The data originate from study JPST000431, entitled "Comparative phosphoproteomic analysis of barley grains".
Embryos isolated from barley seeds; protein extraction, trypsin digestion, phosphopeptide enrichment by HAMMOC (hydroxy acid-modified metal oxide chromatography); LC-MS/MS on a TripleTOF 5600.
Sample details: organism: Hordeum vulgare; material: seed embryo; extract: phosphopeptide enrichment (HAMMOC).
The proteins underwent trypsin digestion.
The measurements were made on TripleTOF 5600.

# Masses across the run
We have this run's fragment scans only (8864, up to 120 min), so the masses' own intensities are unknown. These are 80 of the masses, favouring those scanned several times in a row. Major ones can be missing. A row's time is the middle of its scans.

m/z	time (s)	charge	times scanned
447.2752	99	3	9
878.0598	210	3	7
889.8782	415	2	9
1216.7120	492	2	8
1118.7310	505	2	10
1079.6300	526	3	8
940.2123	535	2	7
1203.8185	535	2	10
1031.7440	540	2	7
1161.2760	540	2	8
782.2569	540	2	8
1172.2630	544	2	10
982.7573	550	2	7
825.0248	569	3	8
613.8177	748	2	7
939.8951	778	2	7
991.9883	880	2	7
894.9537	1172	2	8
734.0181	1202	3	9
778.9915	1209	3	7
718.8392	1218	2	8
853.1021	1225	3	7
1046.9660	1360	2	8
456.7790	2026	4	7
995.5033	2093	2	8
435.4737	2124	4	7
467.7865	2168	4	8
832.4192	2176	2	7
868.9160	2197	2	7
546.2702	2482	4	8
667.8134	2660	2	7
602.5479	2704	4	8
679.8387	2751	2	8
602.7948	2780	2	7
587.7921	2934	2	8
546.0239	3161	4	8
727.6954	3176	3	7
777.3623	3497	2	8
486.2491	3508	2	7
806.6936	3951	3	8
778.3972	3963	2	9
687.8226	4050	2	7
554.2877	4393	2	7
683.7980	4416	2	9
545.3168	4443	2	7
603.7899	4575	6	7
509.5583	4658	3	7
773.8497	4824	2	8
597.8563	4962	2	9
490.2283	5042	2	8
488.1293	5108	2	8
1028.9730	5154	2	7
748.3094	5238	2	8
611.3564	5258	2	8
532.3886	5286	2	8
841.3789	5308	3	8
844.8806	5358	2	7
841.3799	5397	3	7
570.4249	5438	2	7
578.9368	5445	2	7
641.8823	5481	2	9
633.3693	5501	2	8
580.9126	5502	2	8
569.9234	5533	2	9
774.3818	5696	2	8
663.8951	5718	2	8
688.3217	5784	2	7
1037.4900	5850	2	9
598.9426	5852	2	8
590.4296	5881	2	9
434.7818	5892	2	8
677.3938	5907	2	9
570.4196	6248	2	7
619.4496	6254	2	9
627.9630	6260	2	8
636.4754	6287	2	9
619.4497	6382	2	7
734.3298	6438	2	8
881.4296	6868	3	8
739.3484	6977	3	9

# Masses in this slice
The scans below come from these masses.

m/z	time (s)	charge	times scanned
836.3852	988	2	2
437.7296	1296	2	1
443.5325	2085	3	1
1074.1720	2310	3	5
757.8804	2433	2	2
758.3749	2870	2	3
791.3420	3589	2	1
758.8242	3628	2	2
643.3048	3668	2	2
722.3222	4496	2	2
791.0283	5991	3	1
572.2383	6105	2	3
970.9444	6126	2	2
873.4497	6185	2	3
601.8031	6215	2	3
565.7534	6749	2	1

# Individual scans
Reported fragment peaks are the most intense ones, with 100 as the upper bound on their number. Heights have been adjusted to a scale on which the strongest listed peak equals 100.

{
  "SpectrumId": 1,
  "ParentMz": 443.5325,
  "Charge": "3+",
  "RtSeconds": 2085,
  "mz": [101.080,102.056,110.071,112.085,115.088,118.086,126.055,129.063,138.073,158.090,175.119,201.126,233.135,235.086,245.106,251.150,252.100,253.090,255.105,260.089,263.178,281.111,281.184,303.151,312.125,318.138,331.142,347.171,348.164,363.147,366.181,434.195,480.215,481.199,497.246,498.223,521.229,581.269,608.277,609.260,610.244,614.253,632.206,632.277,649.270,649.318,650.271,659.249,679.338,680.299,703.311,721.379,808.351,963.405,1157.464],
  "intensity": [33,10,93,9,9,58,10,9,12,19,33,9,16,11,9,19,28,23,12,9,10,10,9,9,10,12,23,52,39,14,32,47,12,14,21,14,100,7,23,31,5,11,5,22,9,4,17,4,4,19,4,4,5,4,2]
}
Fragment assignments: 175.119 is y1, 347.171 is y3, 434.195 is y4, 521.229 is y5, 963.405 is y9, 366.181 is b3, 481.199 is b4, 609.260 is b5, 680.299 is b6, 808.351 is b7, 158.090 is y1-17, 703.311 is y7-17, 348.164 is b3-18, 201.126 is a2, 581.269 is a5, 251.150 is internal-LH, 253.090 is internal-HN(+0.98), 260.089 is internal-SGD, 110.071 is imm(H), 112.085 is imm(R-17)
Proposed sequence: DLHN(+0.98)QAQSSGDR (40%); alternatively DLHNQ(+0.98)AQSSGDR (30%); alternatively DLHNQAQ(+0.98)SSGDR (30%)
The peaks do not settle the modification site.

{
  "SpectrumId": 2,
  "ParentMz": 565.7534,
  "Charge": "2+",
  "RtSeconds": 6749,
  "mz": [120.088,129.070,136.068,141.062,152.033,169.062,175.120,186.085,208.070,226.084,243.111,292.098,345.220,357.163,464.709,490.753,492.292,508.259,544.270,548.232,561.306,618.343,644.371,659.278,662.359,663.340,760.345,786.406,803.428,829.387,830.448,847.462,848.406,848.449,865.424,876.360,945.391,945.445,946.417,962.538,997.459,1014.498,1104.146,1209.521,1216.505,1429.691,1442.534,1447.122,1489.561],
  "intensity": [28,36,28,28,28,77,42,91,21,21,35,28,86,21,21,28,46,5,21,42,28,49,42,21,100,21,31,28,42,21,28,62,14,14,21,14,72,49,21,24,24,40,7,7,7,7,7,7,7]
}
Fragment assignments: 175.120 is y1, 345.220 is y3, 492.292 is y4, 659.278 is y5, 760.345 is y6, 186.085 is b2, 243.111 is b3, 561.306 is y5-98, 662.359 is y6-98, 169.062 is b2-17, 226.084 is b3-17
Proposed sequence: GQGQTS(+79.97)FGLR (95%)

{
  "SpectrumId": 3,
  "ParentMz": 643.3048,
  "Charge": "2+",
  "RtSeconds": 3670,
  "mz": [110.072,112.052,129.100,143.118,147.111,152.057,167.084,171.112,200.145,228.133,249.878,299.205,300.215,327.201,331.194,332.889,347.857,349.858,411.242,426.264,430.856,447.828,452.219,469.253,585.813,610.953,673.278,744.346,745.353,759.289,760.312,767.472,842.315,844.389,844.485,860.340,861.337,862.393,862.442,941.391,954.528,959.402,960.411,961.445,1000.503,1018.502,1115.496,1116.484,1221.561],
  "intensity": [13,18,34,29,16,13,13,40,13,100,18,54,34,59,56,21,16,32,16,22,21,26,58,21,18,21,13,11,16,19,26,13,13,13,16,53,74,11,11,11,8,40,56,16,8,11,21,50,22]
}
Fragment assignments: 147.111 is y1, 331.194 is y3, 759.289 is y7, 860.340 is y8, 959.402 is y9, 1115.496 is y11, 171.112 is b2, 228.133 is b3, 327.201 is b4, 426.264 is b5, 129.100 is y1-18, 842.315 is y8-18, 941.391 is y9-18, 143.118 is a2, 299.205 is a4
Proposed sequence: VAGVVTSSSS(+79.97)PSK (55%); alternatively VAGVVTSS(+79.97)SSPSK (15%); alternatively VAGVVTSSS(+79.97)SPSK (15%); alternatively VAGVVTS(+79.97)SSSPSK (10%)
The peaks do not settle the modification site.

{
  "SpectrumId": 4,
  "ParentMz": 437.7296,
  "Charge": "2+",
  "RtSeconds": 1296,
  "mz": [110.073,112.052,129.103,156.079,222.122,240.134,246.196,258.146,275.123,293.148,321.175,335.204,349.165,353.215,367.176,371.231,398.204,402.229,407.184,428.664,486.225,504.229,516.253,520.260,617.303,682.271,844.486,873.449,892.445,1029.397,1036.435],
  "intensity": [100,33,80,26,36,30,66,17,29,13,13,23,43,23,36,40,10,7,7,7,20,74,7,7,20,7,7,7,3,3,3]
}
Fragment assignments: 156.079 is y1, 407.184 is y4, 504.229 is y5, 258.146 is b2, 371.231 is b3, 240.134 is b2-18, 353.215 is b3-18, 349.165 is internal-PGGH, 110.073 is imm(H)
Proposed sequence: EKLPGGHH (98%)

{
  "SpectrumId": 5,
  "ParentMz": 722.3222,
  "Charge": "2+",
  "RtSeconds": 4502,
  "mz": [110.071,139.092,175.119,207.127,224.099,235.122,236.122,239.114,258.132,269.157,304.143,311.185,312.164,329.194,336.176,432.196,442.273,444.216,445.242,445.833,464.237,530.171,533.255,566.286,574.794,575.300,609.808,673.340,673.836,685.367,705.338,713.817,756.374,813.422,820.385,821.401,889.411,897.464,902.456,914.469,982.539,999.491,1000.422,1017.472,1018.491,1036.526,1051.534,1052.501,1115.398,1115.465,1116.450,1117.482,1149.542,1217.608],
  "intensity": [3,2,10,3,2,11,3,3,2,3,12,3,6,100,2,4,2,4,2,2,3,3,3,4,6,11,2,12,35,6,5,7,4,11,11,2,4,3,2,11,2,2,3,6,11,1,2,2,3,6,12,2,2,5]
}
Fragment assignments: 175.119 is y1, 329.194 is y3, 444.216 is y4, 685.367 is y7, 813.422 is y9, 914.469 is y10, 1051.534 is y11, 574.794 is y12^2, 530.171 is b5, 1000.422 is b11, 1115.465 is b12, 311.185 is y3-18, 312.164 is y3-17, 566.286 is y12-17^2, 1217.608 is y13-98, 432.196 is b5-98, 533.255 is b6-98, 902.456 is b11-98, 1017.472 is b12-98, 673.340 is p-98^2, 713.817 is p-17^2, 239.114 is internal-HT, 110.071 is imm(H)
Proposed sequence: AGS(+79.97)PHTGAGALDPGR (99%)

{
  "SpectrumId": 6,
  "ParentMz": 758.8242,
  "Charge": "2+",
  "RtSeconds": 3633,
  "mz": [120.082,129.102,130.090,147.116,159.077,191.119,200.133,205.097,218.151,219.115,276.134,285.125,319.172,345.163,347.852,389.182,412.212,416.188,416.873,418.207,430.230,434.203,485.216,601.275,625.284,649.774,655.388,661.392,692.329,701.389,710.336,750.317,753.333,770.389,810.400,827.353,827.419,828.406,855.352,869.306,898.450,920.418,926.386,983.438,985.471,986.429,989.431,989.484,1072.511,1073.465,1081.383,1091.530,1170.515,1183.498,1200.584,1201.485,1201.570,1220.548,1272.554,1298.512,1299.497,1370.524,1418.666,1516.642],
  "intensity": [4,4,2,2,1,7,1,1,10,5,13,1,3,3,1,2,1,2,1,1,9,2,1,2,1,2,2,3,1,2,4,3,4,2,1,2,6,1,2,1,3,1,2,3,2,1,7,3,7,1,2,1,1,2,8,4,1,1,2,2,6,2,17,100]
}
Fragment assignments: 218.151 is y2, 430.230 is y4, 753.333 is y6, 1298.512 is y13, 649.774 is y13^2, 219.115 is b2, 276.134 is b3, 434.203 is b5, 920.418 is b10, 1299.497 is b13, 1370.524 is b14, 129.102 is y1-18, 412.212 is y4-18, 770.389 is y7-98, 898.450 is y9-98, 985.471 is y10-98, 1072.511 is y11-98, 1200.584 is y13-98, 416.188 is b5-18, 989.431 is b11-98, 601.275 is b13-98^2, 1272.554 is b14-98, 191.119 is a2, 750.317 is p-17^2, 1516.642 is p, 120.082 is imm(F)
Proposed sequence: AFGASSAGDRS(+79.97)PDAK (99%)

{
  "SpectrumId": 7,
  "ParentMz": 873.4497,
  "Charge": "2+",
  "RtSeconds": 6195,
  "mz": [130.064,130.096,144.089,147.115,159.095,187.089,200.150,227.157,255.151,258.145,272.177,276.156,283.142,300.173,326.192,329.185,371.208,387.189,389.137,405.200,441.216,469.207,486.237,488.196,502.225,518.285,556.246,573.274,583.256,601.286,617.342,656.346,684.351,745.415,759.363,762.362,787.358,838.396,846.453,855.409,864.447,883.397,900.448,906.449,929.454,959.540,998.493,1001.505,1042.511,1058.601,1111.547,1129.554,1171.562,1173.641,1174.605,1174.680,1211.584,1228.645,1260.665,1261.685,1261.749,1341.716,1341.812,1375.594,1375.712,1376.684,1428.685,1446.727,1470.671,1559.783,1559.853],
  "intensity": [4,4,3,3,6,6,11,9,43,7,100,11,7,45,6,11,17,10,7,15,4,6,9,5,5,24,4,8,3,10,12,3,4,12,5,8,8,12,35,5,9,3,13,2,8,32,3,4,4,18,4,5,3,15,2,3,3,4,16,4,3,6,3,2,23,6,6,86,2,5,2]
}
Fragment assignments: 147.115 is y1, 276.156 is y2, 405.200 is y3, 518.285 is y4, 617.342 is y5, 745.415 is y6, 846.453 is y7, 959.540 is y8, 1058.601 is y9, 1173.641 is y10, 1260.665 is y11, 1375.712 is y12, 1446.727 is y13, 300.173 is b2, 371.208 is b3, 486.237 is b4, 573.274 is b5, 787.358 is b7, 900.448 is b8, 1001.505 is b9, 1129.554 is b10, 1228.645 is b11, 1341.716 is b12, 258.145 is y2-18, 387.189 is y3-18, 1111.547 is b10-18, 1211.584 is b11-17, 272.177 is a2, 864.447 is p-18^2, 329.185 is internal-TQV
Proposed sequence: WIADSDVITQVIEEK (99%)

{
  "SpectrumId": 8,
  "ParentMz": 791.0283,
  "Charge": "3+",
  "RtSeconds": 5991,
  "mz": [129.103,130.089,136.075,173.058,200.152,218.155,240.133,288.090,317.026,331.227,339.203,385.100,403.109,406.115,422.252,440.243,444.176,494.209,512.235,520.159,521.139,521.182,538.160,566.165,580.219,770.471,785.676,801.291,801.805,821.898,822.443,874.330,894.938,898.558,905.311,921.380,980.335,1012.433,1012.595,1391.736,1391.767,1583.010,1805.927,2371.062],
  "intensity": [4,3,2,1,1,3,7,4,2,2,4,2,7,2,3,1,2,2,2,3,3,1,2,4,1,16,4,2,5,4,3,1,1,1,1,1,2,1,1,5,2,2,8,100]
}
Fragment assignments: 331.227 is y3, 770.471 is y8, 1012.595 is y10, 1391.736 is y14, 1805.927 is y18, 173.058 is b2, 403.109 is b4, 566.165 is b5, 980.335 is b9, 801.291 is b15^2, 129.103 is y1-18, 130.089 is y1-17, 894.938 is y18-17^2, 385.100 is b4-18, 2371.062 is p, 240.133 is internal-PAA, 339.203 is internal-PAAV, 136.075 is imm(Y)
Proposed sequence: GDDDYYGGHGQGHNQPAAVTLAK (90%)

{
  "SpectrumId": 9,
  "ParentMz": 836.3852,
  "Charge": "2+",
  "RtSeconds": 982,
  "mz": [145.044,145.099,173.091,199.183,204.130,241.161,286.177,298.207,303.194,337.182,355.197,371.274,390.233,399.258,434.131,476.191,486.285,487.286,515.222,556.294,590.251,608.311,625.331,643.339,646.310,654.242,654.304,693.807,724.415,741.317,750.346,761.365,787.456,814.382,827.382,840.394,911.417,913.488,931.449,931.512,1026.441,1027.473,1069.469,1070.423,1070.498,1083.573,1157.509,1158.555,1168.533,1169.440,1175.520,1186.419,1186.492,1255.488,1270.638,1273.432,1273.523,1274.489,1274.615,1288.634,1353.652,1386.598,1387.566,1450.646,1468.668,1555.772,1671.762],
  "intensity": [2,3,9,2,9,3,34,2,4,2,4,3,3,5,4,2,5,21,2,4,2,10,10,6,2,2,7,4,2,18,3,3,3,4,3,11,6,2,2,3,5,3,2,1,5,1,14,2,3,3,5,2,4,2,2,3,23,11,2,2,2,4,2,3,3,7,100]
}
Fragment assignments: 390.233 is y4, 487.286 is y5, 741.317 is y7, 840.394 is y8, 911.417 is y9, 1026.441 is y10, 1186.492 is y11, 1273.523 is y12, 1386.598 is y13, 693.807 is y13^2, 750.346 is y14^2, 173.091 is b2, 286.177 is b3, 399.258 is b4, 486.285 is b5, 646.310 is b6, 931.449 is b9, 1468.668 is b14, 643.339 is y7-98, 1169.440 is y11-17, 1175.520 is y12-98, 1255.488 is y12-18, 1288.634 is y13-98, 814.382 is b8-18, 1450.646 is b14-18, 145.099 is a2, 827.382 is p-18^2, 1671.762 is p, 434.131 is internal-SC(+57.02)DA
Proposed sequence: TALLSC(+57.02)DAVSS(+79.97)PSVGK (85%); alternatively TALLSC(+57.02)DAVS(+79.97)SPSVGK (15%)
The peaks do not settle the modification site.

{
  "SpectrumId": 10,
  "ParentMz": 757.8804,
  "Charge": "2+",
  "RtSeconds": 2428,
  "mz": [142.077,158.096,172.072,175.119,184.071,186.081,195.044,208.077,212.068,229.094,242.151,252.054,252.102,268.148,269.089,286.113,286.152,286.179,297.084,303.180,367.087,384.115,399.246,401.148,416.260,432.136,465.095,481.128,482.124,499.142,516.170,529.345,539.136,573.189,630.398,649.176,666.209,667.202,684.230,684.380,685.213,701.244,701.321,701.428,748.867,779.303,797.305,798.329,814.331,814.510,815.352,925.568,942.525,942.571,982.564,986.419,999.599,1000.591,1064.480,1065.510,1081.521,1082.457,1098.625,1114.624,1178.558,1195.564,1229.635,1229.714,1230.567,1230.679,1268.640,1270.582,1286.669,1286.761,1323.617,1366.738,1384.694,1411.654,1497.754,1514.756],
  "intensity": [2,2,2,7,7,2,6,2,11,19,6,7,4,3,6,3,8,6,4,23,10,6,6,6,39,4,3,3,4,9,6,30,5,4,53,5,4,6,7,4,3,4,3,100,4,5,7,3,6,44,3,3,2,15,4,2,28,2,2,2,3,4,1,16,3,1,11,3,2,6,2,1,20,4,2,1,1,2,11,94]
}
Fragment assignments: 175.119 is y1, 303.180 is y2, 416.260 is y3, 529.345 is y4, 630.398 is y5, 701.428 is y6, 814.510 is y7, 942.571 is y8, 999.599 is y9, 1114.624 is y10, 1229.635 is y11, 1286.669 is y12, 229.094 is b2, 286.113 is b3, 401.148 is b4, 516.170 is b5, 573.189 is b6, 701.244 is b7, 814.331 is b8, 986.419 is b10, 158.096 is y1-17, 286.152 is y2-17, 399.246 is y7-17^2, 982.564 is y9-17, 1268.640 is y12-18, 212.068 is b2-17, 269.089 is b3-17, 384.115 is b4-17, 499.142 is b5-17, 684.230 is b7-17, 797.305 is b8-17, 1082.457 is b11-17, 1195.564 is b12-17, 1323.617 is b13-17, 748.867 is p-18^2, 1514.756 is p, 172.072 is internal-NG, 242.151 is internal-QI
Proposed sequence: NNGDDGQIATLLQR (99%)

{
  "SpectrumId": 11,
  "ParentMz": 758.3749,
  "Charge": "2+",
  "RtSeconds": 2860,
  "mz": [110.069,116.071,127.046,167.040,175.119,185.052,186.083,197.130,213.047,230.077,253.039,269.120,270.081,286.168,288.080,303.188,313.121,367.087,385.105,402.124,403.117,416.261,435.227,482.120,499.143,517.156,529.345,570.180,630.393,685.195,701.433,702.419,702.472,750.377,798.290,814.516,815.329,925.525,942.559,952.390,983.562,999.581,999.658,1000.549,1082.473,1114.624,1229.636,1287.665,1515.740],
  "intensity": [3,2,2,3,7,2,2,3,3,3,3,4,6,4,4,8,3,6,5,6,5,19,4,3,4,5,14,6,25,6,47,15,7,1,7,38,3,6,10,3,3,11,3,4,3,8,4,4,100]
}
Compared with scan 10, this peptide measures about 0.99 Da heavier. Shared peaks include that scan's y4, y5, y6, y7, y8, y9, y10 and y11. Shifted by that mass: that scan's b2 to 230.077, b5 to 517.156, b8 to 815.329.
Fragment assignments: 175.119 is y1, 416.261 is y3, 529.345 is y4, 630.393 is y5, 701.433 is y6, 814.516 is y7, 942.559 is y8, 999.581 is y9, 1114.624 is y10, 1229.636 is y11, 230.077 is b2, 402.124 is b4, 517.156 is b5, 815.329 is b8, 213.047 is b2-17, 385.105 is b4-17, 499.143 is b5-18, 685.195 is b7-17, 798.290 is b8-17, 1082.473 is b11-18, 1515.740 is p, 288.080 is internal-N(+0.98)GD
Proposed sequence: NN(+0.98)GDDGQIATLLQR (80%); alternatively N(+0.98)NGDDGQIATLLQR (15%)
The peaks do not settle the modification site.

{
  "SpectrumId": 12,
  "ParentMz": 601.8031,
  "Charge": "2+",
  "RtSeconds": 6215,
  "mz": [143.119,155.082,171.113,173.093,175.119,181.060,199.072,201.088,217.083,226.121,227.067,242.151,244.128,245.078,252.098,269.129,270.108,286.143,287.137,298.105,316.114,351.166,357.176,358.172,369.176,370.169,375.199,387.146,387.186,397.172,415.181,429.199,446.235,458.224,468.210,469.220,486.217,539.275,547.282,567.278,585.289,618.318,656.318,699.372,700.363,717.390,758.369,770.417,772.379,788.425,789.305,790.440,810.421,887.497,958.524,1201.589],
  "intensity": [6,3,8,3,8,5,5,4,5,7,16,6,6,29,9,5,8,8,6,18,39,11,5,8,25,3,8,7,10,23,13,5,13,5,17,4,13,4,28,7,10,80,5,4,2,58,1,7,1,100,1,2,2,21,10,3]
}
Fragment assignments: 175.119 is y1, 375.199 is y3, 446.235 is y4, 547.282 is y5, 618.318 is y6, 717.390 is y7, 788.425 is y8, 887.497 is y9, 958.524 is y10, 245.078 is b2, 316.114 is b3, 415.181 is b4, 486.217 is b5, 585.289 is b6, 656.318 is b7, 287.137 is y2-17, 358.172 is y3-17, 699.372 is y7-18, 700.363 is y7-17, 770.417 is y8-18, 227.067 is b2-18, 298.105 is b3-18, 397.172 is b4-18, 468.210 is b5-18, 567.278 is b6-18, 217.083 is a2, 387.186 is a4, 458.224 is a5, 143.119 is internal-AV-28, 155.082 is internal-AT-18, 171.113 is internal-AV, 173.093 is internal-AT, 201.088 is internal-AE, 226.121 is internal-ATA-18, 242.151 is internal-AVA, 244.128 is internal-ATA, 357.176 is internal-DAVA
Proposed sequence: EDAVAVATAAER (99%)

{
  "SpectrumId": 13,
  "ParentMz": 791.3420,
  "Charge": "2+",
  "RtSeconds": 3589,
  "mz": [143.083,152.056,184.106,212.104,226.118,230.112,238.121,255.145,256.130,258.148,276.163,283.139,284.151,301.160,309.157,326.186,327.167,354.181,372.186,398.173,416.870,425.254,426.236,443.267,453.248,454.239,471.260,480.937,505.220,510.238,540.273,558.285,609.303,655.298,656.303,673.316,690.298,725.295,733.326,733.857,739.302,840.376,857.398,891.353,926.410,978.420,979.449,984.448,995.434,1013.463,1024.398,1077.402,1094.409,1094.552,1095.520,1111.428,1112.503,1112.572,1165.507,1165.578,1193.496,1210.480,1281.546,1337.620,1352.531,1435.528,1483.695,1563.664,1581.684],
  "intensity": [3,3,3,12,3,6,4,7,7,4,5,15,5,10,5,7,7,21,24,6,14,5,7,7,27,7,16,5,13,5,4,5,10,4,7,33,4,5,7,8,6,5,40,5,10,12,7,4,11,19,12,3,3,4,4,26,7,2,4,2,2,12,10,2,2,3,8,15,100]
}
Fragment assignments: 505.220 is y4, 673.316 is y6, 857.398 is y8, 1024.398 is y9, 1111.428 is y10, 1210.480 is y11, 1281.546 is y12, 230.112 is b3, 372.186 is b5, 471.260 is b6, 558.285 is b7, 725.295 is b8, 258.148 is y2-18, 655.298 is y6-18, 840.376 is y8-17, 926.410 is y9-98, 1013.463 is y10-98, 1094.409 is y10-17, 1112.503 is y11-98, 1193.496 is y11-17, 212.104 is b3-18, 283.139 is b4-18, 354.181 is b5-18, 453.248 is b6-18, 540.273 is b7-18, 891.353 is b10-18, 1337.620 is b15-98, 1581.684 is p, 143.083 is internal-AA, 256.130 is internal-SPA
Proposed sequence: AGTAAVSS(+79.97)PSPANDEK (99%)

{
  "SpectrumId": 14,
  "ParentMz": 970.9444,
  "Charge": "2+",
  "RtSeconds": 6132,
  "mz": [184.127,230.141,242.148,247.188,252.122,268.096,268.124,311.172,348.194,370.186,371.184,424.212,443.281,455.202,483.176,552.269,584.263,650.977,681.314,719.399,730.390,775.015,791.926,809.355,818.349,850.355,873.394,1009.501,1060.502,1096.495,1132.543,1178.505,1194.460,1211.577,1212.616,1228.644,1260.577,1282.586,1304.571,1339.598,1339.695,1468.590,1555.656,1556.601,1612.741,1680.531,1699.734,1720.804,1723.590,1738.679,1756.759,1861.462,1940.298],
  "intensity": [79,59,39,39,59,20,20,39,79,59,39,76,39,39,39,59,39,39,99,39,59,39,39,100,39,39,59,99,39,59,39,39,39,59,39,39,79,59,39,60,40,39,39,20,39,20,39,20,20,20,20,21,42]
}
Fragment assignments: 424.212 is y3, 552.269 is y4, 681.314 is y5, 1009.501 is y8, 1211.577 is y10, 1282.586 is y11, 1339.598 is y12, 1699.734 is y16, 1756.759 is y17, 242.148 is b3, 1260.577 is b14, 311.172 is b4-18, 584.263 is b7-18
Proposed sequence: AIGSGSEGADSSLQEQYNK (99%)

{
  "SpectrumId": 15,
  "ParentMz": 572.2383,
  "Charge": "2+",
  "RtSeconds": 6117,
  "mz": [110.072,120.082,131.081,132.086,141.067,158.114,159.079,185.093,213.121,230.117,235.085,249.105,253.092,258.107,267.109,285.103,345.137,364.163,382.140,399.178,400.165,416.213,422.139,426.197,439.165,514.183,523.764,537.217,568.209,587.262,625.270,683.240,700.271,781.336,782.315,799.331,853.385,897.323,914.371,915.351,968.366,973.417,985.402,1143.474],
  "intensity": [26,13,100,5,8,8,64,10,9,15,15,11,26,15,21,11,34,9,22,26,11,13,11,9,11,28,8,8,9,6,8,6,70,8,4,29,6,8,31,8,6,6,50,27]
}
Fragment assignments: 514.183 is y4, 700.271 is y5, 799.331 is y6, 400.165 is y6^2, 914.371 is y7, 985.402 is y8, 159.079 is b2, 230.117 is b3, 345.137 is b4, 382.140 is y3-17, 683.240 is y5-17, 781.336 is y6-18, 782.315 is y6-17, 897.323 is y7-17, 968.366 is y8-17, 141.067 is b2-18, 426.197 is b5-18, 131.081 is a2, 1143.474 is p, 253.092 is internal-DH, 258.107 is internal-AAD, 267.109 is internal-HE, 110.072 is imm(H), 132.086 is a2 M+1
Proposed sequence: SAADVWDHEN (99%)

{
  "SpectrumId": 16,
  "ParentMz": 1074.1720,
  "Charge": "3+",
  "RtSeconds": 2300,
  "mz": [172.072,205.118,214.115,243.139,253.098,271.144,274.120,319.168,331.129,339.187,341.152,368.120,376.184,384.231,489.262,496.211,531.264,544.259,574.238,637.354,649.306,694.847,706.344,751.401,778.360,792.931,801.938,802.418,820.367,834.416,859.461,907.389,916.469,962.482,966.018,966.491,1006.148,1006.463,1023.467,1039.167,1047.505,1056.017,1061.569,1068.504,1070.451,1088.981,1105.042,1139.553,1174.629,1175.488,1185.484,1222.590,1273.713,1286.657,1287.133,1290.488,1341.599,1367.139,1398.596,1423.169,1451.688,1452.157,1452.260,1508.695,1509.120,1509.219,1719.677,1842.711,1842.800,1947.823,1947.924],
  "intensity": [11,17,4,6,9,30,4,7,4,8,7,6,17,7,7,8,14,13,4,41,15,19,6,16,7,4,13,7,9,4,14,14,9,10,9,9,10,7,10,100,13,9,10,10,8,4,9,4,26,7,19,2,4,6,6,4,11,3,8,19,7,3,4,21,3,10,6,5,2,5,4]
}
Fragment assignments: 205.118 is y2, 376.184 is y4, 489.262 is y5, 649.306 is y6, 1175.488 is y10, 1947.823 is y18, 253.098 is b2, 368.120 is b3, 496.211 is b4, 706.344 is b6, 834.416 is b7, 962.482 is b8, 531.264 is b9^2, 1174.629 is b10, 1273.713 is b11, 637.354 is b11^2, 751.401 is b13^2, 801.938 is b14^2, 916.469 is b17^2, 1105.042 is b20^2, 1423.169 is b25^2, 1451.688 is b26^2, 1508.695 is b27^2, 907.389 is y8-18, 792.931 is b14-18^2, 1139.553 is b21-18^2, 1068.504 is p-17^3, 172.072 is internal-GN, 274.120 is internal-C(+57.02)I
Proposed sequence: DHDKPIQQVIVDLTDGGVDYSFEC(+57.02)IGNVS (50%); alternatively DHDKPIQQVLVDLTDGGVDYSFEC(+57.02)IGNVS (50%)
The sequence fits with Ile and with Leu.

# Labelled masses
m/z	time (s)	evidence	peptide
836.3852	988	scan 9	TALLSC(+57.02)DAVSS(+79.97)PSVGK (site uncertain)
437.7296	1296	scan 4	EKLPGGHH
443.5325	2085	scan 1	DLHN(+0.98)QAQSSGDR (site uncertain)
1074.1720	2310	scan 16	DHDKPIQQVIVDLTDGGVDYSFEC(+57.02)IGNVS (I or L uncertain)
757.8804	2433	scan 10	NNGDDGQIATLLQR
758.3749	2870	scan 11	NN(+0.98)GDDGQIATLLQR (site uncertain)
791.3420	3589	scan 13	AGTAAVSS(+79.97)PSPANDEK
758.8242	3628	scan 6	AFGASSAGDRS(+79.97)PDAK
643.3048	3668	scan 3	VAGVVTSSSS(+79.97)PSK (site uncertain)
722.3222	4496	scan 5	AGS(+79.97)PHTGAGALDPGR
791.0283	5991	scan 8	GDDDYYGGHGQGHNQPAAVTLAK
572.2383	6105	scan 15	SAADVWDHEN
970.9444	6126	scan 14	AIGSGSEGADSSLQEQYNK
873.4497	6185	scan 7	WIADSDVITQVIEEK
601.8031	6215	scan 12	EDAVAVATAAER
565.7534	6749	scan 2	GQGQTS(+79.97)FGLR